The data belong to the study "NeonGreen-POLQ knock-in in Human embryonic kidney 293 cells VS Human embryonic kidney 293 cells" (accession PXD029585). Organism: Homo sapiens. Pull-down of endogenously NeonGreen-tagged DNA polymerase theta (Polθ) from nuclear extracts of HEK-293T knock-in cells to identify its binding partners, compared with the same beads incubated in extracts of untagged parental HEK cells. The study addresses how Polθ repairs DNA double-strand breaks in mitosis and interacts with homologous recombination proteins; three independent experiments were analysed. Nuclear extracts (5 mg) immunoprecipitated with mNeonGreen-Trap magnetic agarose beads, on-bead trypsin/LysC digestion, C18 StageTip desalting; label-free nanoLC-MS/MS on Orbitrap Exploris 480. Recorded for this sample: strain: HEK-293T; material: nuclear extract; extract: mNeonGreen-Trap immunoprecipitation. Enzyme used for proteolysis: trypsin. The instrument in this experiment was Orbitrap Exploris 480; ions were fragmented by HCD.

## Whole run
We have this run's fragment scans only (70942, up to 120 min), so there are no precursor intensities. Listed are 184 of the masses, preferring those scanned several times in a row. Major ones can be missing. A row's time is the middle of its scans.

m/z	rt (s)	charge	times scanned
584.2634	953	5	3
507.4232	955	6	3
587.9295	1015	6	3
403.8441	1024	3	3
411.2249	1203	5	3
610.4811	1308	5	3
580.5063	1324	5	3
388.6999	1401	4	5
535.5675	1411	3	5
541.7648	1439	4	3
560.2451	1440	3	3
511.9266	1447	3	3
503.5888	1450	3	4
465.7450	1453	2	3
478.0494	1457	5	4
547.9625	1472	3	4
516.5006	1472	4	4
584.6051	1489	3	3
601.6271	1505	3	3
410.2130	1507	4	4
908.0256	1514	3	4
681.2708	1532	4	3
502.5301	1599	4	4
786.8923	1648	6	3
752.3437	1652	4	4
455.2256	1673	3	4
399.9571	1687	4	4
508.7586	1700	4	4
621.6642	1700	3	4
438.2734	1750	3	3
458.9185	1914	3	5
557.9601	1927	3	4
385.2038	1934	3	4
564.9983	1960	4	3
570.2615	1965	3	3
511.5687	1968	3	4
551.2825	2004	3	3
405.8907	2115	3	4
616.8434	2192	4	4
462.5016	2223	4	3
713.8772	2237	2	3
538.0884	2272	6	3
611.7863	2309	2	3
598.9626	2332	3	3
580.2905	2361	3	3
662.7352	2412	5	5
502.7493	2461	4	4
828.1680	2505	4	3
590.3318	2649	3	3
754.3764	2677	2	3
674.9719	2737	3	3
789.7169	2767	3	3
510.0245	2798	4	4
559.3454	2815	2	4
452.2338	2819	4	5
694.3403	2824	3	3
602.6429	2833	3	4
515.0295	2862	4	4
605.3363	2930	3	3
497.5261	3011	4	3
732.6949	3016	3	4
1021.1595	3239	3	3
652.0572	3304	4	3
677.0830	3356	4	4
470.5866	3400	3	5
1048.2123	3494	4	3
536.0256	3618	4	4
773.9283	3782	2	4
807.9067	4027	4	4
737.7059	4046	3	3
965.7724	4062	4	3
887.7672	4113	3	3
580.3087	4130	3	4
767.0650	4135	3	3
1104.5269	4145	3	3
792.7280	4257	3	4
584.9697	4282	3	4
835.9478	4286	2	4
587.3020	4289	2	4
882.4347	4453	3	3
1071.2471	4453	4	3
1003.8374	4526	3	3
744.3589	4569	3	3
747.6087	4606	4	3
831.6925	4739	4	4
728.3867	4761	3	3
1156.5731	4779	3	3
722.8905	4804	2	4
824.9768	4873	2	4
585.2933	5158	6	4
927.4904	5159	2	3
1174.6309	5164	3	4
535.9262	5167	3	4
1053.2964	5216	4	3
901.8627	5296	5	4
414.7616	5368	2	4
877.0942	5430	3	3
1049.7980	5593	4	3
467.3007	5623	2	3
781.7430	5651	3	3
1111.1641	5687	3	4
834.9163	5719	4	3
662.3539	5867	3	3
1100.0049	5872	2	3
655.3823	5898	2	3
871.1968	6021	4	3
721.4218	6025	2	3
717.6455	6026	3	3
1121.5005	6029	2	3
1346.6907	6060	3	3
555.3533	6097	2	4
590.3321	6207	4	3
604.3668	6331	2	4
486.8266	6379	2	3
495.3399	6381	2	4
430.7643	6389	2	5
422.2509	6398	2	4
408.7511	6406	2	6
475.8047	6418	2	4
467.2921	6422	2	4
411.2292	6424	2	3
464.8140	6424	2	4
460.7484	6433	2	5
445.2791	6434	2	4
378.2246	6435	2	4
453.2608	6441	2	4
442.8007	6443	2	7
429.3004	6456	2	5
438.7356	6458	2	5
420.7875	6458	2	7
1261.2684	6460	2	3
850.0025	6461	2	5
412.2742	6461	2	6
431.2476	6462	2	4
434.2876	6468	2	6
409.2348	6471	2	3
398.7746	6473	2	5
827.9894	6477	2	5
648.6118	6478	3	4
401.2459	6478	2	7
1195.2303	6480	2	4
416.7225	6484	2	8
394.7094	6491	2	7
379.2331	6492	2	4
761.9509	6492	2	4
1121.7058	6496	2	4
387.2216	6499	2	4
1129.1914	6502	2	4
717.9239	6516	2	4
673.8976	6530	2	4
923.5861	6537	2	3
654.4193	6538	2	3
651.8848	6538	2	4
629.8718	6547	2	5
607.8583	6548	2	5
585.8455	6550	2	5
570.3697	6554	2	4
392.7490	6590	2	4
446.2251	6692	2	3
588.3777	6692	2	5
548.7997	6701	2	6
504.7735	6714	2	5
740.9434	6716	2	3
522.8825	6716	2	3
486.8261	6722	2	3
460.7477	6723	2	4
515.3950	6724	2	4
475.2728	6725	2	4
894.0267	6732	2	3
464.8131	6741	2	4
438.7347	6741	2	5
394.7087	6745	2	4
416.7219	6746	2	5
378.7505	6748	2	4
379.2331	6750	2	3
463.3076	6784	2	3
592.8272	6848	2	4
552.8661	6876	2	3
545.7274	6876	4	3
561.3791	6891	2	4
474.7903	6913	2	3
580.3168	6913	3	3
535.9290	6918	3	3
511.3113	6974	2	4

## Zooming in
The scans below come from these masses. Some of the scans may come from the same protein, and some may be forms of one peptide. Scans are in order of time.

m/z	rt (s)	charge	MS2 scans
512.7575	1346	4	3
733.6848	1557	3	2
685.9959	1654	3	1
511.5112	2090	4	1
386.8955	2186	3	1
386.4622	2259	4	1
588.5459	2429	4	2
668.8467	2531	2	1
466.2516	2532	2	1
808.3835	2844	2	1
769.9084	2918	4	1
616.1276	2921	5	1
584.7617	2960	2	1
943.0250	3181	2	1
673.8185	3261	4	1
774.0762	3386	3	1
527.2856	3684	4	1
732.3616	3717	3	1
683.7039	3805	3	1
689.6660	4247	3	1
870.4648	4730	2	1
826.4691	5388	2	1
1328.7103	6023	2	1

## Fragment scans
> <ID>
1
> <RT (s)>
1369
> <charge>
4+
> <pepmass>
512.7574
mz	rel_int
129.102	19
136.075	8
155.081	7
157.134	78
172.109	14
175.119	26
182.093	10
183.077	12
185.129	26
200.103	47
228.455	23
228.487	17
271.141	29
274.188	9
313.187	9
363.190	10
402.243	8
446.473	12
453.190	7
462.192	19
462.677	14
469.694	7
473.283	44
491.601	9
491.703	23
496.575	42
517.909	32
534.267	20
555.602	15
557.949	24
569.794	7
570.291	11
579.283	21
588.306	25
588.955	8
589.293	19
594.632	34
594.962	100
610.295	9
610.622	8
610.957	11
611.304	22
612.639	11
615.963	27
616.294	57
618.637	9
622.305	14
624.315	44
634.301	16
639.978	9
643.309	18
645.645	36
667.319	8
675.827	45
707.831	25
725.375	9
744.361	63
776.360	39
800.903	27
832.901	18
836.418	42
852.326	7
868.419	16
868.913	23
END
Best match: LAQALHEM(+15.99)REQHDAQVR
Match probability: 0.99
Source protein: Lamin-B1 (LMNB1, P20700)
Peak labels:
| m/z | ion |
|---|---|
| 175.119 | y1 |
| 274.188 | y2 |
| 402.243 | y3 |
| 473.283 | y4 |
| 588.306 | y5 |
| 725.375 | y6 |
| 363.190 | y6^2 |
| 569.794 | y9^2 |
| 643.309 | y10^2 |
| 707.831 | y11^2 |
| 776.360 | y12^2 |
| 517.909 | y12^3 |
| 832.901 | y13^2 |
| 555.602 | y13^3 |
| 868.419 | y14^2 |
| 579.283 | y14^3 |
| 645.645 | y16^3 |
| 185.129 | b2 |
| 313.187 | b3 |
| 611.304 | y10-CH4SO^2 |
| 634.301 | y10-H2O^2 |
| 675.827 | y11-CH4SO^2 |
| 744.361 | y12-CH4SO^2 |
| 800.903 | y13-CH4SO^2 |
| 836.418 | y14-CH4SO^2 |
| 589.293 | b10-H2O^2 |
| 157.134 | a2 |
| 271.141 | internal AQA |
| 868.913 | y14^2 iso1 |

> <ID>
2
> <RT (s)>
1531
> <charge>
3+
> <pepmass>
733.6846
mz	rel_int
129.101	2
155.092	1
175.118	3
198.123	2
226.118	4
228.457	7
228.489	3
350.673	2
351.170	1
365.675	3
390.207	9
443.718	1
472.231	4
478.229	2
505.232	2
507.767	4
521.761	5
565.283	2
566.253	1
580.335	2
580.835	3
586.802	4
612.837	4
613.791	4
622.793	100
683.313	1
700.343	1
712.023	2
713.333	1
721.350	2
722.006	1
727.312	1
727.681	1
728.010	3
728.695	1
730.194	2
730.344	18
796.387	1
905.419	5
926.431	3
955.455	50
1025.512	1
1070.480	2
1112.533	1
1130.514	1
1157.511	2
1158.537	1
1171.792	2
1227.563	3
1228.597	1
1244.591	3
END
Best match: RREEEVSGVSDPQPQDAGSR
Match probability: 0.99
Source protein: E3 SUMO-protein ligase CBX4 (CBX4, O00257)
Peak labels:
| m/z | ion |
|---|---|
| 175.118 | y1 |
| 390.207 | y4 |
| 505.232 | y5 |
| 730.344 | y7 |
| 365.675 | y7^2 |
| 955.455 | y9 |
| 478.229 | y9^2 |
| 1070.480 | y10 |
| 1157.511 | y11 |
| 700.343 | b5 |
| 350.673 | b5^2 |
| 443.718 | b7^2 |
| 472.231 | b8^2 |
| 521.761 | b9^2 |
| 565.283 | b10^2 |
| 1244.591 | b11 |
| 622.793 | b11^2 |
| 905.419 | b16^2 |
| 683.313 | b5-NH3 |
| 926.431 | b8-NH3 |
| 1025.512 | b9-NH3 |
| 1112.533 | b10-NH3 |
| 1227.563 | b11-NH3 |
| 613.791 | b11-H2O^2 |
| 727.681 | p-H2O^3 |
| 728.010 | p-NH3^3 |
| 198.123 | internal PQ-CO |
| 226.118 | internal PQ |
| 566.253 | internal PQPQD |

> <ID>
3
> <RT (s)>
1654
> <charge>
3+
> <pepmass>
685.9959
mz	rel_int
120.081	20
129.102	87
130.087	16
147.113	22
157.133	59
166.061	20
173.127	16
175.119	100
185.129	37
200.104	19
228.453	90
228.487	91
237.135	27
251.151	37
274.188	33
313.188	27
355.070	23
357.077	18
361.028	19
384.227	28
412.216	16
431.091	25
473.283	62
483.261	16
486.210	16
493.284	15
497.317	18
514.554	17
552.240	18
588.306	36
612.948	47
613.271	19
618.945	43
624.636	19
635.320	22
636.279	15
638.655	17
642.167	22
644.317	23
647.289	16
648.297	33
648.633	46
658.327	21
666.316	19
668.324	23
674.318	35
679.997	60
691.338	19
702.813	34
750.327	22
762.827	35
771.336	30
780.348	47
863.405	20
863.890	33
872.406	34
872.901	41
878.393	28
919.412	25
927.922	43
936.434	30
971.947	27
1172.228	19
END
Against scan 1, this peptide measures about 7.97 Da heavier. The peaks in common include scan 1's b2, b3, y1, y2, y4 and y5. Moved by the same mass, divided by the ion's charge: that scan's y12^2 to 780.348, y14^2 to 872.406.
Best match: LAQALHEMREQHDAQVR with an aluminium ion in place of three protons (+23.958 Da) (unlocalised)
Match probability: 0.90
Source protein: Lamin-B1 (LMNB1, P20700)
Peak labels:
| m/z | ion |
|---|---|
| 175.119 | y1 |
| 274.188 | y2 |
| 473.283 | y4 |
| 588.306 | y5 |
| 635.320 | y10^2 |
| 780.348 | y12^2 |
| 872.406 | y14^2 |
| 936.434 | y15^2 |
| 971.947 | y16^2 |
| 185.129 | b2 |
| 313.188 | b3 |
| 384.227 | b4 |
| 497.317 | b5 |
| 666.316 | b11^2 |
| 702.813 | y11-H2O^2 |
| 771.336 | y12-H2O^2 |
| 863.405 | y14-H2O^2 |
| 863.890 | y14-NH3^2 |
| 927.922 | y15-NH3^2 |
| 157.133 | a2 |
| 679.997 | p-H2O^3 |
| 872.901 | y14^2 iso1 |

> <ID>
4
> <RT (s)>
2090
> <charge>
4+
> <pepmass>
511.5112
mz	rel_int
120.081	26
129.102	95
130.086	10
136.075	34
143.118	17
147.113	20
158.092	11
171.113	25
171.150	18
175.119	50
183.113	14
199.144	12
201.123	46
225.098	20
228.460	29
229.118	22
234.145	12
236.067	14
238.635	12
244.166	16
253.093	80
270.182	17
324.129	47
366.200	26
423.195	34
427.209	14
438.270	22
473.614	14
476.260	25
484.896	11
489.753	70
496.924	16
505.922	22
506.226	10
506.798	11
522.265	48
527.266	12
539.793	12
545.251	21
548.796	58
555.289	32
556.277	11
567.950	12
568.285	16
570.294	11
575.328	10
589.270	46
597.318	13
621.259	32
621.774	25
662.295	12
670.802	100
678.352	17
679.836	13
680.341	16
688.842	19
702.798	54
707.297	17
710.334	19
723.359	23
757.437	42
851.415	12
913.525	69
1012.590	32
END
Best match: LDLGAQGKGQGHQYELNSK
Match probability: 0.90
Source protein: E3 SUMO-protein ligase CBX4 (CBX4, O00257)
Peak labels:
| m/z | ion |
|---|---|
| 147.113 | y1 |
| 234.145 | y2 |
| 723.359 | y13^2 |
| 851.415 | y16^2 |
| 567.950 | y16^3 |
| 229.118 | b2 |
| 129.102 | y1-H2O |
| 130.086 | y1-NH3 |
| 201.123 | a2 |
| 136.075 | Y immonium |
| 568.285 | y16^3 iso1 |
Likely interfering peptide: DHAVVVGVYRPPPK, 3+, precursor 511.96. Ions: y2 244.166, b2 253.093, b3 324.129, b4 423.195, y4 438.270, b5 522.265, b7 678.352, y6 757.437, y8 913.525, y9 1012.590

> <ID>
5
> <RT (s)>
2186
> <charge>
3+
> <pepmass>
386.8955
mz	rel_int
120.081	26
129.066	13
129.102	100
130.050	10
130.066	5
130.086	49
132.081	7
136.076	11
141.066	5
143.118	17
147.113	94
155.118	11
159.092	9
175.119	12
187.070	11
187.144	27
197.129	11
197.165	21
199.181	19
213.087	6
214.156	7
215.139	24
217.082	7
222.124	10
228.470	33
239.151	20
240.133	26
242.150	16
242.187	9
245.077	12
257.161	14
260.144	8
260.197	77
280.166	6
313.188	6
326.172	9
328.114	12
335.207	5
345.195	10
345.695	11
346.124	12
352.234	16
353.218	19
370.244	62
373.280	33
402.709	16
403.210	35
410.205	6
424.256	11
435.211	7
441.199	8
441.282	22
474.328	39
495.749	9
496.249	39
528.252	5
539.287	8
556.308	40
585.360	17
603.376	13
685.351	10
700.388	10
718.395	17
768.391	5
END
Best match: KQLADETLLK
Match probability: 0.99
Source protein: Lamin-B1 (LMNB1, P20700)
Peak labels:
| m/z | ion |
|---|---|
| 147.113 | y1 |
| 260.197 | y2 |
| 373.280 | y3 |
| 187.144 | y3^2 |
| 474.328 | y4 |
| 603.376 | y5 |
| 718.395 | y6 |
| 257.161 | b2 |
| 370.244 | b3 |
| 441.282 | b4 |
| 556.308 | b5 |
| 685.351 | b6 |
| 129.102 | y1-H2O |
| 130.086 | y1-NH3 |
| 242.187 | y2-H2O |
| 585.360 | y5-H2O |
| 700.388 | y6-H2O |
| 239.151 | b2-H2O |
| 240.133 | b2-NH3 |
| 120.081 | b2-H2O^2 |
| 352.234 | b3-H2O |
| 353.218 | b3-NH3 |
| 424.256 | b4-NH3 |
| 539.287 | b5-NH3 |
| 768.391 | b7-H2O |
| 187.070 | internal AD |
| 197.129 | internal TL-H2O |
| 214.156 | internal QL-CO |
| 215.139 | internal TL |
| 217.082 | internal DE-CO |
| 242.150 | internal QL |
| 245.077 | internal DE |
| 313.188 | internal QLA |
| 328.114 | internal DET-H2O |
| 346.124 | internal DET |

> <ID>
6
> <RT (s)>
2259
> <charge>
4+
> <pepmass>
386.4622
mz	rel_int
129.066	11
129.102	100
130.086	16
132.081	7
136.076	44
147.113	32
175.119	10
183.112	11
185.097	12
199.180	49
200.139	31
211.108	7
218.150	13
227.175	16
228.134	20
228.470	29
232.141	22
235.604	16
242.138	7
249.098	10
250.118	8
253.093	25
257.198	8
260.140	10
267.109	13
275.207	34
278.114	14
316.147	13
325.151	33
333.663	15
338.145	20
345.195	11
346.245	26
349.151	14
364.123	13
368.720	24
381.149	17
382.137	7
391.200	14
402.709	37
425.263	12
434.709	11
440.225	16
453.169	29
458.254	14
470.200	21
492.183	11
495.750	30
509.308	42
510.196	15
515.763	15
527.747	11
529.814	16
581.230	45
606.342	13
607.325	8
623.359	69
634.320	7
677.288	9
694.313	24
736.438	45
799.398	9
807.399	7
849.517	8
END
Best match: AEHDQLLLNYAKK
Match probability: 0.99
Source protein: Lamin-B1 (LMNB1, P20700)
Peak labels:
| m/z | ion |
|---|---|
| 147.113 | y1 |
| 275.207 | y2 |
| 346.245 | y3 |
| 509.308 | y4 |
| 736.438 | y6 |
| 368.720 | y6^2 |
| 849.517 | y7 |
| 425.263 | y7^2 |
| 338.145 | b3 |
| 453.169 | b4 |
| 581.230 | b5 |
| 694.313 | b6 |
| 807.399 | b7 |
| 129.102 | y1-H2O |
| 130.086 | y1-NH3 |
| 257.198 | y2-H2O |
| 677.288 | b6-NH3 |
| 349.151 | internal NYA |
| 364.123 | internal EHD-H2O |
| 381.149 | internal HDQ |
| 382.137 | internal EHD |
| 391.200 | internal LNY |
| 510.196 | internal EHDQ |
| 136.076 | Y immonium |

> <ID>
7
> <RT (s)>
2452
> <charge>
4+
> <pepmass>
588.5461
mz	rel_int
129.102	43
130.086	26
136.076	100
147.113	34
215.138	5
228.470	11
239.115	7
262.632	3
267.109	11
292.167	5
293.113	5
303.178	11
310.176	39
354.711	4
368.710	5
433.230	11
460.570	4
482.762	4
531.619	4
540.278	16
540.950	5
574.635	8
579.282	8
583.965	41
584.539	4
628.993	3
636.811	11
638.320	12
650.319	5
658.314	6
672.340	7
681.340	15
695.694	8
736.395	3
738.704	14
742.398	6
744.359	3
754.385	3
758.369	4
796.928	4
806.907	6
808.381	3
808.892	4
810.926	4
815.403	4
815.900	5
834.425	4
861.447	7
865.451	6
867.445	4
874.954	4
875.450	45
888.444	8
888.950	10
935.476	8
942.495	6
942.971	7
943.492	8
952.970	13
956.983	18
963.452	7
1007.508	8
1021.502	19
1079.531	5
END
Best match: HETRLVEVDSGRQIEYEYK
Match probability: 0.99
Source protein: Lamin-B1 (LMNB1, P20700)
Peak labels:
| m/z | ion |
|---|---|
| 147.113 | y1 |
| 310.176 | y2 |
| 636.811 | y10^2 |
| 808.381 | y13^2 |
| 695.694 | y17^3 |
| 738.704 | y18^3 |
| 267.109 | b2 |
| 262.632 | b4^2 |
| 368.710 | b6^2 |
| 865.451 | b7 |
| 433.230 | b7^2 |
| 482.762 | b8^2 |
| 1079.531 | b9 |
| 540.278 | b9^2 |
| 460.570 | b12^3 |
| 754.385 | b13^2 |
| 810.926 | b14^2 |
| 540.950 | b14^3 |
| 875.450 | b15^2 |
| 583.965 | b15^3 |
| 956.983 | b16^2 |
| 638.320 | b16^3 |
| 1021.502 | b17^2 |
| 681.340 | b17^3 |
| 129.102 | y1-H2O |
| 130.086 | y1-NH3 |
| 292.167 | y2-H2O |
| 239.115 | a2 |
| 293.113 | internal EY |
| 136.076 | Y immonium |

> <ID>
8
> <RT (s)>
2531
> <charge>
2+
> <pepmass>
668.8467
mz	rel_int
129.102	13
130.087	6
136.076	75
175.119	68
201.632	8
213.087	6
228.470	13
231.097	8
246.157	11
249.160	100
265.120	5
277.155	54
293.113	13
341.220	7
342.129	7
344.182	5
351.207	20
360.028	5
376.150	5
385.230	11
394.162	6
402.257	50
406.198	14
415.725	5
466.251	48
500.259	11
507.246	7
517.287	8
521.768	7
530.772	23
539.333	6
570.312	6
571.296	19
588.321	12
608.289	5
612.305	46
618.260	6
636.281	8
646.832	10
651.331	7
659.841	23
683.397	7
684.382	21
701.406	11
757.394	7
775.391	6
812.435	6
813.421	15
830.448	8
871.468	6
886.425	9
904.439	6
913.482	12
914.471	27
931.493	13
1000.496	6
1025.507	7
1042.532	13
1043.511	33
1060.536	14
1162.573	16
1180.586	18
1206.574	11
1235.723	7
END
Best match: LYETELADARR
Match probability: 0.99
Source protein: Lamin-B1 (LMNB1, P20700)
Peak labels:
| m/z | ion |
|---|---|
| 175.119 | y1 |
| 402.257 | y3 |
| 517.287 | y4 |
| 588.321 | y5 |
| 701.406 | y6 |
| 351.207 | y6^2 |
| 830.448 | y7 |
| 415.725 | y7^2 |
| 931.493 | y8 |
| 466.251 | y8^2 |
| 1060.536 | y9 |
| 530.772 | y9^2 |
| 612.305 | y10^2 |
| 277.155 | b2 |
| 406.198 | b3 |
| 507.246 | b4 |
| 636.281 | b5 |
| 1162.573 | b10 |
| 385.230 | y3-NH3 |
| 500.259 | y4-NH3 |
| 570.312 | y5-H2O |
| 571.296 | y5-NH3 |
| 683.397 | y6-H2O |
| 684.382 | y6-NH3 |
| 812.435 | y7-H2O |
| 813.421 | y7-NH3 |
| 913.482 | y8-H2O |
| 914.471 | y8-NH3 |
| 1042.532 | y9-H2O |
| 1043.511 | y9-NH3 |
| 521.768 | y9-H2O^2 |
| 1206.574 | y10-NH3 |
| 249.160 | a2 |
| 608.289 | a5 |
| 659.841 | p-H2O^2 |
| 213.087 | internal ET-H2O |
| 231.097 | internal ET |
| 265.120 | internal YE-CO |
| 293.113 | internal YE |
| 344.182 | internal TEL |
| 376.150 | internal YET-H2O |
| 394.162 | internal YET |
| 136.076 | Y immonium |

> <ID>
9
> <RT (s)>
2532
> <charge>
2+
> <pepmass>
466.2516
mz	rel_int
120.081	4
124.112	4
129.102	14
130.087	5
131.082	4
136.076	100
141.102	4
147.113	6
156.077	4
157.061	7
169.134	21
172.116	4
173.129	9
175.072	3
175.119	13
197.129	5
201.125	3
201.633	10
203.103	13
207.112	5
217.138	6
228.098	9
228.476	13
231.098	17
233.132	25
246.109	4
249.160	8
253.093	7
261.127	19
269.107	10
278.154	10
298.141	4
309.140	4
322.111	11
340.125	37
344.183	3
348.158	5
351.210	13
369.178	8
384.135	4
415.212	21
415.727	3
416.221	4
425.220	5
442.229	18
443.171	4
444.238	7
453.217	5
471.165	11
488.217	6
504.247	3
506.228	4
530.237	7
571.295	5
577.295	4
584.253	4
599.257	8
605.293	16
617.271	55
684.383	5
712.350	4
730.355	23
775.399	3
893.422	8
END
Compared with scan 8, this peptide measures about 405.19 Da lighter. Shared peaks include that scan's y1, y6^2 and y7^2. Shifted by that mass: that scan's b5 to 231.098 (b2 here).
Best match: TELADARR
Match probability: 0.75
Also possible: another sequence or form, probability 0.25
Source protein: Lamin-B1 (LMNB1, P20700), if the peptide is right
Peak labels:
| m/z | ion |
|---|---|
| 175.119 | y1 |
| 351.210 | y6^2 |
| 415.727 | y7^2 |
| 231.098 | b2 |
| 344.183 | b3 |
| 415.212 | b4 |
| 530.237 | b5 |
| 571.295 | y5-NH3 |
| 684.383 | y6-NH3 |
| 203.103 | a2 |

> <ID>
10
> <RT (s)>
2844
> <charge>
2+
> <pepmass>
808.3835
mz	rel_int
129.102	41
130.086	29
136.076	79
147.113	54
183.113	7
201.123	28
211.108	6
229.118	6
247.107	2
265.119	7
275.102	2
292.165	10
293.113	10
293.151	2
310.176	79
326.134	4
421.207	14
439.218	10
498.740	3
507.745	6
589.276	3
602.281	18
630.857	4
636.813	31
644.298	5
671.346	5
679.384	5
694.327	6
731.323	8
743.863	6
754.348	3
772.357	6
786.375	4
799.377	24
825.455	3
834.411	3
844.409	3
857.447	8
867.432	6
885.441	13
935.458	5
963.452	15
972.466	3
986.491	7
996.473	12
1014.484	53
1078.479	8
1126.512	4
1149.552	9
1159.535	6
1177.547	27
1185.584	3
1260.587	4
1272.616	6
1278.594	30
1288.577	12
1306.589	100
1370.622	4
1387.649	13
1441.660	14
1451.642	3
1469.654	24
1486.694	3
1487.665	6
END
Against scan 7, the neutral mass is about 735.40 Da lighter. Shared peaks include scan 7's y1, y2 and y10^2. Moved by the same mass, divided by the ion's charge: scan 7's b15^2 to 507.745 (b9^2 here), b16^2 to 589.276 (b10^2 here).
Best match: EVDSGRQIEYEYK
Match probability: 0.99
Source protein: Lamin-B1 (LMNB1, P20700)
Peak labels:
| m/z | ion |
|---|---|
| 147.113 | y1 |
| 310.176 | y2 |
| 439.218 | y3 |
| 602.281 | y4 |
| 731.323 | y5 |
| 844.409 | y6 |
| 972.466 | y7 |
| 1185.584 | y9 |
| 1272.616 | y10 |
| 636.813 | y10^2 |
| 1387.649 | y11 |
| 694.327 | y11^2 |
| 743.863 | y12^2 |
| 229.118 | b2 |
| 644.298 | b6 |
| 772.357 | b7 |
| 885.441 | b8 |
| 1014.484 | b9 |
| 507.745 | b9^2 |
| 1177.547 | b10 |
| 589.276 | b10^2 |
| 1306.589 | b11 |
| 1469.654 | b12 |
| 129.102 | y1-H2O |
| 130.086 | y1-NH3 |
| 292.165 | y2-H2O |
| 293.151 | y2-NH3 |
| 421.207 | y3-H2O |
| 1370.622 | y11-NH3 |
| 211.108 | b2-H2O |
| 326.134 | b3-H2O |
| 754.348 | b7-H2O |
| 867.432 | b8-H2O |
| 996.473 | b9-H2O |
| 498.740 | b9-H2O^2 |
| 1159.535 | b10-H2O |
| 1288.577 | b11-H2O |
| 1451.642 | b12-H2O |
| 201.123 | a2 |
| 857.447 | a8 |
| 986.491 | a9 |
| 1149.552 | a10 |
| 1278.594 | a11 |
| 1441.660 | a12 |
| 799.377 | p-H2O^2 |
| 265.119 | internal EY-CO |
| 275.102 | internal EY-H2O |
| 293.113 | internal EY |
| 136.076 | Y immonium |

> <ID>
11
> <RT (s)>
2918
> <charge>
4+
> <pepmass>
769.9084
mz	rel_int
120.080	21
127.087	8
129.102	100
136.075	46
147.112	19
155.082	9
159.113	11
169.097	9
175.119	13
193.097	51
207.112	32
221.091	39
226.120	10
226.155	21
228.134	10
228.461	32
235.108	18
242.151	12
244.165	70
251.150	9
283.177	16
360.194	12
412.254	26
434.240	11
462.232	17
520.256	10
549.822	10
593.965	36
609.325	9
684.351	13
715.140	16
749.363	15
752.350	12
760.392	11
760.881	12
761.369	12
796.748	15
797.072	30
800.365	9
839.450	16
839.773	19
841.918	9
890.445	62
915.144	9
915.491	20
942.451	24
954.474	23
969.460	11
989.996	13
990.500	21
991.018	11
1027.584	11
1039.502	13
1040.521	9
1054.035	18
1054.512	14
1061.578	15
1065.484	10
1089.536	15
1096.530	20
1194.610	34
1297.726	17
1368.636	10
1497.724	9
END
Best match: GYLGAVKPLAGAAGAPGKGSEKGPPNGMMPAPK
Match probability: 0.99
Source protein: E3 SUMO-protein ligase CBX4 (CBX4, O00257)
Peak labels:
| m/z | ion |
|---|---|
| 147.112 | y1 |
| 244.165 | y2 |
| 412.254 | y4 |
| 942.451 | y9 |
| 1039.502 | y10 |
| 520.256 | y10^2 |
| 1096.530 | y11 |
| 1497.724 | y15 |
| 749.363 | y15^2 |
| 841.918 | y17^2 |
| 890.445 | y18^2 |
| 593.965 | y18^3 |
| 954.474 | y20^2 |
| 989.996 | y21^2 |
| 1054.035 | y23^2 |
| 1089.536 | y24^2 |
| 1194.610 | y26^2 |
| 796.748 | y26^3 |
| 839.450 | y27^3 |
| 915.144 | y30^3 |
| 221.091 | b2 |
| 462.232 | b5 |
| 1027.584 | b11 |
| 549.822 | b12^2 |
| 1297.726 | b15 |
| 129.102 | y1-H2O |
| 226.155 | y2-H2O |
| 193.097 | a2 |
| 434.240 | a5 |
| 127.087 | internal PG-CO |
| 155.082 | internal PG |
| 169.097 | internal AP |
| 226.120 | internal GAP |
| 228.134 | internal GAV |
| 242.151 | internal LGA |
| 283.177 | internal PGK |
| 136.075 | Y immonium |
| 990.500 | y21^2 iso1 |

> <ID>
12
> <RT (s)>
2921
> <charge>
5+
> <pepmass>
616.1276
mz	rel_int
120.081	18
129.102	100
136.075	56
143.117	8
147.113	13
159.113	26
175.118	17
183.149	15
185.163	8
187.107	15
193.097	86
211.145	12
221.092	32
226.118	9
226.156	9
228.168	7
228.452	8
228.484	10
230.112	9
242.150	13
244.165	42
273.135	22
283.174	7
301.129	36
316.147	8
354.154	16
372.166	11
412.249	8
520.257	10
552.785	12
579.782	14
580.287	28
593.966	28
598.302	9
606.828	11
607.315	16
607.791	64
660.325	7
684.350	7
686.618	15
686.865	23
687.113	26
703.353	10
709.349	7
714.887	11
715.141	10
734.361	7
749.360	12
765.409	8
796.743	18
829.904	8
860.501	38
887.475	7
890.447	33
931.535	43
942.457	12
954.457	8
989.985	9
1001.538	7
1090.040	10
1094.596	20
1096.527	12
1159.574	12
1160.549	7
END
Same neutral mass as scan 11, at another charge and at about the same time. The peaks in common include that scan's y9, y10^2, y11, y15^2, y18^2, y18^3, y21^2 and y26^3.
Best match: GYLGAVKPLAGAAGAPGKGSEKGPPNGMMPAPK
Match probability: 0.90
Source protein: E3 SUMO-protein ligase CBX4 (CBX4, O00257)
Peak labels:
| m/z | ion |
|---|---|
| 147.113 | y1 |
| 244.165 | y2 |
| 412.249 | y4 |
| 942.457 | y9 |
| 520.257 | y10^2 |
| 1096.527 | y11 |
| 749.360 | y15^2 |
| 890.447 | y18^2 |
| 593.966 | y18^3 |
| 989.985 | y21^2 |
| 660.325 | y21^3 |
| 796.743 | y26^3 |
| 221.092 | b2 |
| 129.102 | y1-H2O |
| 226.156 | y2-H2O |
| 193.097 | a2 |
| 226.118 | internal GAP |
| 242.150 | internal LGA |
| 283.174 | internal PGK |
| 136.075 | Y immonium |

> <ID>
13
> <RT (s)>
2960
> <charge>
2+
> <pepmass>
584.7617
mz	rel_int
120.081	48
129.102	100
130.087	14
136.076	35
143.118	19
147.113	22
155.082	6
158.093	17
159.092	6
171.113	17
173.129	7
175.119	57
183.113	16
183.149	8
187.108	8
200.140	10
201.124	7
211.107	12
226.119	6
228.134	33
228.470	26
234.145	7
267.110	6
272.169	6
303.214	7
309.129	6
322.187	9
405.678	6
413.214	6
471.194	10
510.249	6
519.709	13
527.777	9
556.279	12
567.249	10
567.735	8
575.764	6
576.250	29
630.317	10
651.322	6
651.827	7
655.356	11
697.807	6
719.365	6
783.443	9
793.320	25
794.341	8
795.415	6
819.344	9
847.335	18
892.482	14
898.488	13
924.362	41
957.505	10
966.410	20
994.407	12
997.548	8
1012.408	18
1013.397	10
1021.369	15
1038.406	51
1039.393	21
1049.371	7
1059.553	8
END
Best match: unknown

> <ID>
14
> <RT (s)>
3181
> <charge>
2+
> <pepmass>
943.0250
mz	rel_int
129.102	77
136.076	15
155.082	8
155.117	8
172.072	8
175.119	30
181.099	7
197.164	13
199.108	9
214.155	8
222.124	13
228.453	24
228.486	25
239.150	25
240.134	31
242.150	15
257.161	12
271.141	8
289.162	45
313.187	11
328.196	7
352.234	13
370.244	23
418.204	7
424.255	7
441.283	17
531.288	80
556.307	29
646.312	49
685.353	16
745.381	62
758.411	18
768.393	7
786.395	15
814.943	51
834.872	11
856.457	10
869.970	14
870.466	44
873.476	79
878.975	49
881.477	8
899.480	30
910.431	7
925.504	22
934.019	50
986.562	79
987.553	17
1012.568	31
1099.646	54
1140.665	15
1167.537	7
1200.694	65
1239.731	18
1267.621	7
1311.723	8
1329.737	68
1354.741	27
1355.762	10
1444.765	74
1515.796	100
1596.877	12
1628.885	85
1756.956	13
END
Compared with scan 5, the neutral mass is about 726.37 Da heavier. The peaks in common include scan 5's b2, b3, b4, b5 and b6. Moved by the same mass: scan 5's y1 to 873.476 (y7 here), y2 to 986.562 (y8 here), y3 to 1099.646 (y9 here), y4 to 1200.694 (y10 here), y5 to 1329.737 (y11 here).
Best match: KQLADETLLKVDLENR
Match probability: 0.99
Source protein: Lamin-B1 (LMNB1, P20700)
Peak labels:
| m/z | ion |
|---|---|
| 175.119 | y1 |
| 289.162 | y2 |
| 418.204 | y3 |
| 531.288 | y4 |
| 646.312 | y5 |
| 745.381 | y6 |
| 873.476 | y7 |
| 986.562 | y8 |
| 1099.646 | y9 |
| 1200.694 | y10 |
| 1329.737 | y11 |
| 1444.765 | y12 |
| 1515.796 | y13 |
| 758.411 | y13^2 |
| 1628.885 | y14 |
| 814.943 | y14^2 |
| 1756.956 | y15 |
| 878.975 | y15^2 |
| 257.161 | b2 |
| 370.244 | b3 |
| 441.283 | b4 |
| 556.307 | b5 |
| 685.353 | b6 |
| 786.395 | b7 |
| 899.480 | b8 |
| 1012.568 | b9 |
| 1140.665 | b10 |
| 1239.731 | b11 |
| 1354.741 | b12 |
| 1596.877 | b14 |
| 856.457 | y7-NH3 |
| 1311.723 | y11-H2O |
| 869.970 | y15-H2O^2 |
| 870.466 | y15-NH3^2 |
| 239.150 | b2-H2O |
| 240.134 | b2-NH3 |
| 352.234 | b3-H2O |
| 424.255 | b4-NH3 |
| 768.393 | b7-H2O |
| 881.477 | b8-H2O |
| 934.019 | p-H2O^2 |
| 214.155 | internal QL-CO |
| 242.150 | internal QL |
| 313.187 | internal QLA |

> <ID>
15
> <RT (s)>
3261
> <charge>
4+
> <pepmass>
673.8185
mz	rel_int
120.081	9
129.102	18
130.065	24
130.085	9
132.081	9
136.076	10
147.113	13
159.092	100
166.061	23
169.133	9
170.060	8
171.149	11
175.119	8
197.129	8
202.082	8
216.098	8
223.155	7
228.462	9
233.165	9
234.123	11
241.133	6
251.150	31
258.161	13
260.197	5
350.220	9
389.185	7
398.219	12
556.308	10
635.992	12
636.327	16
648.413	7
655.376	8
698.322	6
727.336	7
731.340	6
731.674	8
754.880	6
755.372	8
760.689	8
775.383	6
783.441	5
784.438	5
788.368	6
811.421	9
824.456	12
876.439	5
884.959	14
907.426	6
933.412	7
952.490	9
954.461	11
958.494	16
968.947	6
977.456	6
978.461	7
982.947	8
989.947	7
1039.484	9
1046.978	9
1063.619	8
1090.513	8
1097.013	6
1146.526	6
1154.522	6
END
Best match: unknown

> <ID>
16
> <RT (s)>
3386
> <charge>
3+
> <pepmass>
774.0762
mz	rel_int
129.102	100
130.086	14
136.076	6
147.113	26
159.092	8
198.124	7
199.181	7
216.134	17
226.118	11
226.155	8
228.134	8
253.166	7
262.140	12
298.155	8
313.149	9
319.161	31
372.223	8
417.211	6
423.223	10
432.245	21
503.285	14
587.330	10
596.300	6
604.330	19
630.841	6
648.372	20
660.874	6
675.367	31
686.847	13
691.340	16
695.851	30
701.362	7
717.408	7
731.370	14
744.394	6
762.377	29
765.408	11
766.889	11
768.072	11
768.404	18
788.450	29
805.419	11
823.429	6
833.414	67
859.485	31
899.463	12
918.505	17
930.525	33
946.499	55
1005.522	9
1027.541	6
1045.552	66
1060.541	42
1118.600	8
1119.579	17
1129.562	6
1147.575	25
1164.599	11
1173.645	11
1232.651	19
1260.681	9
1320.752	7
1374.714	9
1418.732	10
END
Best match: LREYEAALNSKDAALATALGDK
Match probability: 0.99
Source protein: Lamin-B1 (LMNB1, P20700)
Peak labels:
| m/z | ion |
|---|---|
| 147.113 | y1 |
| 262.140 | y2 |
| 319.161 | y3 |
| 432.245 | y4 |
| 503.285 | y5 |
| 604.330 | y6 |
| 675.367 | y7 |
| 788.450 | y8 |
| 859.485 | y9 |
| 930.525 | y10 |
| 1045.552 | y11 |
| 1173.645 | y12 |
| 587.330 | y12^2 |
| 1260.681 | y13 |
| 630.841 | y13^2 |
| 1374.714 | y14 |
| 691.340 | b5 |
| 762.377 | b6 |
| 833.414 | b7 |
| 417.211 | b7^2 |
| 946.499 | b8 |
| 1060.541 | b9 |
| 1147.575 | b10 |
| 695.851 | b12^2 |
| 731.370 | b13^2 |
| 766.889 | b14^2 |
| 823.429 | b15^2 |
| 129.102 | y1-H2O |
| 130.086 | y1-NH3 |
| 1027.541 | y11-H2O |
| 253.166 | b2-NH3 |
| 1129.562 | b10-H2O |
| 686.847 | b12-H2O^2 |
| 805.419 | a7 |
| 918.505 | a8 |
| 1119.579 | a10 |
| 768.072 | p-H2O^3 |
| 768.404 | p-NH3^3 |
| 198.124 | internal SK-H2O |
| 216.134 | internal SK |
| 228.134 | internal LN |
| 136.076 | Y immonium |

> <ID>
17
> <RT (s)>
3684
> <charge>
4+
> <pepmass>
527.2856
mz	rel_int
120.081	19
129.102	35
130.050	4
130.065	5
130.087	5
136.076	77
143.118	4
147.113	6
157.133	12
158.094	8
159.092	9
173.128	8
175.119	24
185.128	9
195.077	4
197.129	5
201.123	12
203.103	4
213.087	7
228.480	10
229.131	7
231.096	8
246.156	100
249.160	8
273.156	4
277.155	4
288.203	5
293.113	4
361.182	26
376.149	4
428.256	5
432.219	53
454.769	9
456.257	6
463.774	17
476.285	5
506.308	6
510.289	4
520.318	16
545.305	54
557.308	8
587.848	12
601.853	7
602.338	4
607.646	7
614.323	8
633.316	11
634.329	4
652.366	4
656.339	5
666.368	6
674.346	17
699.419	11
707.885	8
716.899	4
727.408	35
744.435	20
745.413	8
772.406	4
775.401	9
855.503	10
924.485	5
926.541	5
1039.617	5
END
Best match: GRELTGLKALYETELADAR
Match probability: 0.99
Source protein: Lamin-B1 (LMNB1, P20700)
Peak labels:
| m/z | ion |
|---|---|
| 175.119 | y1 |
| 246.156 | y2 |
| 361.182 | y3 |
| 432.219 | y4 |
| 545.305 | y5 |
| 273.156 | y5^2 |
| 674.346 | y6 |
| 775.401 | y7 |
| 456.257 | b4 |
| 557.308 | b5 |
| 614.323 | b6 |
| 727.408 | b7 |
| 855.503 | b8 |
| 428.256 | b8^2 |
| 926.541 | b9 |
| 463.774 | b9^2 |
| 1039.617 | b10 |
| 520.318 | b10^2 |
| 601.853 | b11^2 |
| 666.368 | b12^2 |
| 716.899 | b13^2 |
| 158.094 | y1-NH3 |
| 229.131 | y2-NH3 |
| 656.339 | y6-H2O |
| 454.769 | b9-H2O^2 |
| 707.885 | b13-H2O^2 |
| 772.406 | b14-H2O^2 |
| 699.419 | a7 |
| 157.133 | internal AL-CO |
| 185.128 | internal AL |
| 203.103 | internal ET-CO |
| 213.087 | internal ET-H2O |
| 231.096 | internal ET |
| 249.160 | internal LY-CO |
| 277.155 | internal LY |
| 293.113 | internal YE |
| 476.285 | internal KALY |
| 136.076 | Y immonium |

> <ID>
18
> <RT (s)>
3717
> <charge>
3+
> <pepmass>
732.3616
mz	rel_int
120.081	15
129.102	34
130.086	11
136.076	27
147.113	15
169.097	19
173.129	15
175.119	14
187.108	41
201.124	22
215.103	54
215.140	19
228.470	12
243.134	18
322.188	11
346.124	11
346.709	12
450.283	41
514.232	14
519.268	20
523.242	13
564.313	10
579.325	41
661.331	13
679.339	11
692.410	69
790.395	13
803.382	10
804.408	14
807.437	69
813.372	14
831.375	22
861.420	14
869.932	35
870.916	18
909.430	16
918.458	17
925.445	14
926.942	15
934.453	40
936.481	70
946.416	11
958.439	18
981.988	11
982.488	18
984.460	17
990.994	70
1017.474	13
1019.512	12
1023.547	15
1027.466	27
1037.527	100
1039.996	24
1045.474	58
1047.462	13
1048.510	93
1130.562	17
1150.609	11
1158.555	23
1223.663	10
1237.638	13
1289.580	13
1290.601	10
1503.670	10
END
Best match: VDLENRCQSLTEDLEFRK
Match probability: 0.99
Source protein: Lamin-B1 (LMNB1, P20700)
Peak labels:
| m/z | ion |
|---|---|
| 147.113 | y1 |
| 450.283 | y3 |
| 579.325 | y4 |
| 692.410 | y5 |
| 346.709 | y5^2 |
| 807.437 | y6 |
| 936.481 | y7 |
| 1037.527 | y8 |
| 519.268 | y8^2 |
| 1150.609 | y9 |
| 1237.638 | y10 |
| 869.932 | y14^2 |
| 934.453 | y15^2 |
| 990.994 | y16^2 |
| 1048.510 | y17^2 |
| 215.103 | b2 |
| 958.439 | b8 |
| 1045.474 | b9 |
| 523.242 | b9^2 |
| 1158.555 | b10 |
| 1503.670 | b13 |
| 129.102 | y1-H2O |
| 130.086 | y1-NH3 |
| 1019.512 | y8-H2O |
| 861.420 | y14-NH3^2 |
| 925.445 | y15-H2O^2 |
| 981.988 | y16-H2O^2 |
| 982.488 | y16-NH3^2 |
| 1039.996 | y17-NH3^2 |
| 1027.466 | b9-H2O |
| 514.232 | b9-H2O^2 |
| 187.108 | a2 |
| 1017.474 | a9 |
| 1130.562 | a10 |
| 173.129 | internal SL-CO |
| 201.124 | internal SL |
| 215.140 | internal LT |
| 243.134 | internal LE |
| 346.124 | internal TED |
| 120.081 | F immonium |

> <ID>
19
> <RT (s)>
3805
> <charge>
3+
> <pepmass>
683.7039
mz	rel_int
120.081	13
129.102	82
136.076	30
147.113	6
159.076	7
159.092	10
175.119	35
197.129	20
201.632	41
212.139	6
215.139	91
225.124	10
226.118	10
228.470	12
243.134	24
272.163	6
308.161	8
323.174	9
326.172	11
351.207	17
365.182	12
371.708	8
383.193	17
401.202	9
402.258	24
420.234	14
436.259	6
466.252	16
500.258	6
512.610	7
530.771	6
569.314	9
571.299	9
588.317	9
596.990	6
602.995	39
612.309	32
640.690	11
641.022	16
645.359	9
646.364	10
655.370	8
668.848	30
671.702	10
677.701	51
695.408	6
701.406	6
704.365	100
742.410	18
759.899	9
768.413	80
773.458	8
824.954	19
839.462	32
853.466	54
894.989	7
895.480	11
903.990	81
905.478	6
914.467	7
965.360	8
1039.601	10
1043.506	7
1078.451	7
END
Relative to scan 8, this peptide measures about 712.41 Da heavier. Shared peaks include that scan's y1, y3, y5, y6, y6^2, y8^2, y9^2 and y10^2.
Best match: ELTGLKALYETELADARR
Match probability: 0.99
Source protein: Lamin-B1 (LMNB1, P20700)
Peak labels:
| m/z | ion |
|---|---|
| 175.119 | y1 |
| 402.258 | y3 |
| 201.632 | y3^2 |
| 588.317 | y5 |
| 701.406 | y6 |
| 351.207 | y6^2 |
| 466.252 | y8^2 |
| 530.771 | y9^2 |
| 612.309 | y10^2 |
| 668.848 | y11^2 |
| 704.365 | y12^2 |
| 768.413 | y13^2 |
| 824.954 | y14^2 |
| 853.466 | y15^2 |
| 569.314 | y15^3 |
| 903.990 | y16^2 |
| 602.995 | y16^3 |
| 640.690 | y17^3 |
| 243.134 | b2 |
| 401.202 | b4 |
| 500.258 | y4-NH3 |
| 571.299 | y5-NH3 |
| 914.467 | y8-NH3 |
| 1043.506 | y9-NH3 |
| 759.899 | y13-NH3^2 |
| 894.989 | y16-H2O^2 |
| 895.480 | y16-NH3^2 |
| 225.124 | b2-H2O |
| 326.172 | b3-H2O |
| 383.193 | b4-H2O |
| 695.408 | b7-H2O |
| 215.139 | a2 |
| 677.701 | p-H2O^3 |
| 159.076 | internal TG |
| 272.163 | internal LTG |
| 136.076 | Y immonium |
| 641.022 | y17^3 iso1 |
Likely interfering peptide: VKPTFSLPPQLPPPVNTSK, 3+, precursor 683.06. Ions: y1 147.113, y6 645.359, y7 742.410, b7 773.458, y8 839.462

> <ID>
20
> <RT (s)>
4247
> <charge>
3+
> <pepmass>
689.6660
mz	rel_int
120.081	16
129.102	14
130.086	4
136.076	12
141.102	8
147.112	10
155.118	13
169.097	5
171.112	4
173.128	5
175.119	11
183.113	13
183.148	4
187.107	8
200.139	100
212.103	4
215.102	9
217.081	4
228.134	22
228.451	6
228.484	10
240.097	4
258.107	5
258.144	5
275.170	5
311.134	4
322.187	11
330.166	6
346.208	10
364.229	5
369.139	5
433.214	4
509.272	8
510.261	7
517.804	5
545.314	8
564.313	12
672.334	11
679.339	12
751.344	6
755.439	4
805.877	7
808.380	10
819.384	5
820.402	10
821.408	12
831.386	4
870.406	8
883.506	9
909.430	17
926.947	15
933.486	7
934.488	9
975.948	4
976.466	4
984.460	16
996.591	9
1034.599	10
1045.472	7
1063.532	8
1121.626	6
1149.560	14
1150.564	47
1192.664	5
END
Against scan 18, the neutral mass is about 128.09 Da lighter. The peaks in common include scan 18's b2 and b9. Moved by the same mass: that scan's y3 to 322.187 (y2 here), y5 to 564.313 (y4 here), y6 to 679.339 (y5 here), y7 to 808.380 (y6 here), y8 to 909.430 (y7 here).
Best match: VDLENRCQSLTEDLEFR
Match probability: 0.99
Source protein: Lamin-B1 (LMNB1, P20700)
Peak labels:
| m/z | ion |
|---|---|
| 175.119 | y1 |
| 322.187 | y2 |
| 564.313 | y4 |
| 679.339 | y5 |
| 808.380 | y6 |
| 909.430 | y7 |
| 805.877 | y13^2 |
| 870.406 | y14^2 |
| 926.947 | y15^2 |
| 984.460 | y16^2 |
| 215.102 | b2 |
| 1045.472 | b9 |
| 975.948 | y16-NH3^2 |
| 187.107 | a2 |
| 120.081 | F immonium |
Likely interfering peptide: KAVVM(+15.99)PLQLIQEQAASPNAEIHILK, 4+, precursor 690.14. Ions: y1 147.112, b2 200.139, b5 545.314, b8 883.506, b9 996.591, y9 1034.599, y10 1121.626, y11 1192.664

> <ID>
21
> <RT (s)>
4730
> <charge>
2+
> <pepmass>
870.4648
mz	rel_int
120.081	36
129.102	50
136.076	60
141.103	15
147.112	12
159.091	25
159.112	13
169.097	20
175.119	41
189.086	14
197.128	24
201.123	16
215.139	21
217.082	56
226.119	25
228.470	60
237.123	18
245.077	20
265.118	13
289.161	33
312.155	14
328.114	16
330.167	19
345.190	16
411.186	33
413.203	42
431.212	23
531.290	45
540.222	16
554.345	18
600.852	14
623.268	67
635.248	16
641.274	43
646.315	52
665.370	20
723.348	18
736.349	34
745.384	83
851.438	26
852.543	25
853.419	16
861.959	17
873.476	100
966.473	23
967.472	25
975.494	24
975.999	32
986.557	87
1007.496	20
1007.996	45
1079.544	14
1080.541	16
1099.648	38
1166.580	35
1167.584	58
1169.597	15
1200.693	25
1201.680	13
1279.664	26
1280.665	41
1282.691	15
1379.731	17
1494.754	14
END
Against scan 14, this peptide measures about 145.12 Da lighter. Recurring here: scan 14's y2, y4, y5, y6, y7, y8, y9 and y10. Shifted by that mass: scan 14's b5 to 411.186 (b4 here), b6 to 540.222 (b5 here), b7 to 641.274 (b6 here).
Best match: (-17.03)-QLADETLLKVDLENR
Match probability: 0.99
Source protein: Lamin-B1 (LMNB1, P20700)
Peak labels:
| m/z | ion |
|---|---|
| 175.119 | y1 |
| 289.161 | y2 |
| 531.290 | y4 |
| 646.315 | y5 |
| 745.384 | y6 |
| 873.476 | y7 |
| 986.557 | y8 |
| 1099.648 | y9 |
| 1200.693 | y10 |
| 600.852 | y10^2 |
| 665.370 | y11^2 |
| 411.186 | b4 |
| 540.222 | b5 |
| 641.274 | b6 |
| 623.268 | b6-H2O |
| 736.349 | b7-H2O |
| 197.128 | a2 |
| 861.959 | p-NH3^2 |
| 215.139 | internal TL |
| 245.077 | internal DE |
Likely interfering peptide: TDITYPAGFM(+15.99)DVISIDKTGENFR, 3+, precursor 869.42. Ions: b2 217.082, b3 330.167, b4 431.212, y7 851.438, y9 1079.544, y10 1166.580, y11 1279.664

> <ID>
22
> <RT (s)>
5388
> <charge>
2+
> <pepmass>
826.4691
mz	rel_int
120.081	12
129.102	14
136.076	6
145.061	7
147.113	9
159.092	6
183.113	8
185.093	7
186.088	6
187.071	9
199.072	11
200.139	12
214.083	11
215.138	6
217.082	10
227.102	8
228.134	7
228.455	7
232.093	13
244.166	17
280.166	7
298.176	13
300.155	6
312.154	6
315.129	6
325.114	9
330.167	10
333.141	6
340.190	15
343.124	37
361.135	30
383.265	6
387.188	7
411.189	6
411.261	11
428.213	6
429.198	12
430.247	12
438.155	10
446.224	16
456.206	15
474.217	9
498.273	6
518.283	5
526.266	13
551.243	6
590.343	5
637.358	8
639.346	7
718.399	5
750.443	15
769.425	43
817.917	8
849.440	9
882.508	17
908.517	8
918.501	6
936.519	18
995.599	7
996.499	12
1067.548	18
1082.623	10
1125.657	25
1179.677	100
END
Best match: QVEGLPELLDLNLAK
Match probability: 0.60
Also possible: another sequence or form, probability 0.40
Source protein: SMC5-SMC6 complex localization factor protein 1 (SLF1, Q9BQI6), if the peptide is right
Peak labels:
| m/z | ion |
|---|---|
| 147.113 | y1 |
| 1125.657 | y10 |
| 228.134 | b2 |
| 129.102 | y1-H2O |
| 849.440 | b8-NH3 |
| 200.139 | a2 |

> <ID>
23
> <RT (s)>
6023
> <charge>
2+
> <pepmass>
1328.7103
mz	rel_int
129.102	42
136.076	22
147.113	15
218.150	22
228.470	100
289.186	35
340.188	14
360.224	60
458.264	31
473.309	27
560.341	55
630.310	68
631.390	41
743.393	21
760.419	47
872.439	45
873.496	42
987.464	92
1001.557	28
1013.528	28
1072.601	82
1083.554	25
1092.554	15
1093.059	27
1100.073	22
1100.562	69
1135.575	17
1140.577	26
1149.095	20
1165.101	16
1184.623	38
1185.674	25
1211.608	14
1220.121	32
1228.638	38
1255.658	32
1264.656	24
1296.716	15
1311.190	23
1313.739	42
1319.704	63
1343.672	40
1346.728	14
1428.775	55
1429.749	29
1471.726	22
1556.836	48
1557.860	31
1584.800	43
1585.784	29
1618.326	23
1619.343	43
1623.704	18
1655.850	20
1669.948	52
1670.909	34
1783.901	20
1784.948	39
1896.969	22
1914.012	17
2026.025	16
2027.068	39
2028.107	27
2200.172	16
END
Best match: KSLEGDLEDLKDQIAQLEASLAAAK
Match probability: 0.99
Source protein: Lamin-B1 (LMNB1, P20700)
Peak labels:
| m/z | ion |
|---|---|
| 147.113 | y1 |
| 218.150 | y2 |
| 289.186 | y3 |
| 360.224 | y4 |
| 473.309 | y5 |
| 560.341 | y6 |
| 760.419 | y8 |
| 873.496 | y9 |
| 1001.557 | y10 |
| 1072.601 | y11 |
| 1185.674 | y12 |
| 1313.739 | y13 |
| 1428.775 | y14 |
| 1669.948 | y16 |
| 1784.948 | y17 |
| 1914.012 | y18 |
| 1100.073 | y21^2 |
| 1264.656 | y24^2 |
| 458.264 | b4 |
| 630.310 | b6 |
| 743.393 | b7 |
| 872.439 | b8 |
| 987.464 | b9 |
| 1100.562 | b10 |
| 1228.638 | b11 |
| 1343.672 | b12 |
| 1471.726 | b13 |
| 1584.800 | b14 |
| 1655.850 | b15 |
| 1783.901 | b16 |
| 1896.969 | b17 |
| 2026.025 | b18 |
| 1013.528 | b18^2 |
| 1092.554 | b20^2 |
| 1149.095 | b21^2 |
| 1184.623 | b22^2 |
| 1220.121 | b23^2 |
| 1255.658 | b24^2 |
| 129.102 | y1-H2O |
| 1296.716 | y13-NH3 |
| 1211.608 | b11-NH3 |
| 1083.554 | b20-H2O^2 |
| 1140.577 | b21-NH3^2 |
| 1319.704 | p-H2O^2 |
| 1093.059 | b20^2 iso1 |

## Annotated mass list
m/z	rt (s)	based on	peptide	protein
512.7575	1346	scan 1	LAQALHEM(+15.99)REQHDAQVR	LMNB1
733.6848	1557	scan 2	RREEEVSGVSDPQPQDAGSR	CBX4
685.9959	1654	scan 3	LAQALHEMREQHDAQVR with an aluminium ion in place of three protons (+23.958 Da) (unlocalised)	LMNB1
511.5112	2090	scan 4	LDLGAQGKGQGHQYELNSK	CBX4
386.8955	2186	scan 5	KQLADETLLK	LMNB1
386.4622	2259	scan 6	AEHDQLLLNYAKK	LMNB1
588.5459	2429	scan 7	HETRLVEVDSGRQIEYEYK	LMNB1
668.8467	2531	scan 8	LYETELADARR	LMNB1
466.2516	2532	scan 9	TELADARR (uncertain)	LMNB1, if the peptide is right
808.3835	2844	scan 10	EVDSGRQIEYEYK	LMNB1
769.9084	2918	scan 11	GYLGAVKPLAGAAGAPGKGSEKGPPNGMMPAPK	CBX4
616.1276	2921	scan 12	GYLGAVKPLAGAAGAPGKGSEKGPPNGMMPAPK	CBX4
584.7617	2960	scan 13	no label	-
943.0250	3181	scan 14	KQLADETLLKVDLENR	LMNB1
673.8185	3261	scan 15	no label	-
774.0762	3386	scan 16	LREYEAALNSKDAALATALGDK	LMNB1
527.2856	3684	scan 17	GRELTGLKALYETELADAR	LMNB1
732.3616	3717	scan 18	VDLENRCQSLTEDLEFRK	LMNB1
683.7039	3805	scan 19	ELTGLKALYETELADARR	LMNB1
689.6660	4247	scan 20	VDLENRCQSLTEDLEFR	LMNB1
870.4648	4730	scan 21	(-17.03)-QLADETLLKVDLENR	LMNB1
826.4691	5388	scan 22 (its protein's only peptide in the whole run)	QVEGLPELLDLNLAK (uncertain)	SLF1, if the peptide is right (rests on one peptide)
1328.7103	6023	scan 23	KSLEGDLEDLKDQIAQLEASLAAAK	LMNB1

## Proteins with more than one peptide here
- Scans 1, 3, 5, 6, 7, 8, 10, 14, 16, 17, 18, 19, 20, 21 and 23: 14 peptides of Lamin-B1 (LMNB1, P20700). These scans cover residues 72-91, 112-124, 135-209 and 223-258 of its 586 residues. Scan 9 may belong here too.
- Scans 2, 4, 11 and 12: 3 peptides of E3 SUMO-protein ligase CBX4 (CBX4, O00257). These scans cover residues 107-125, 206-238 and 327-346 of its 560 residues.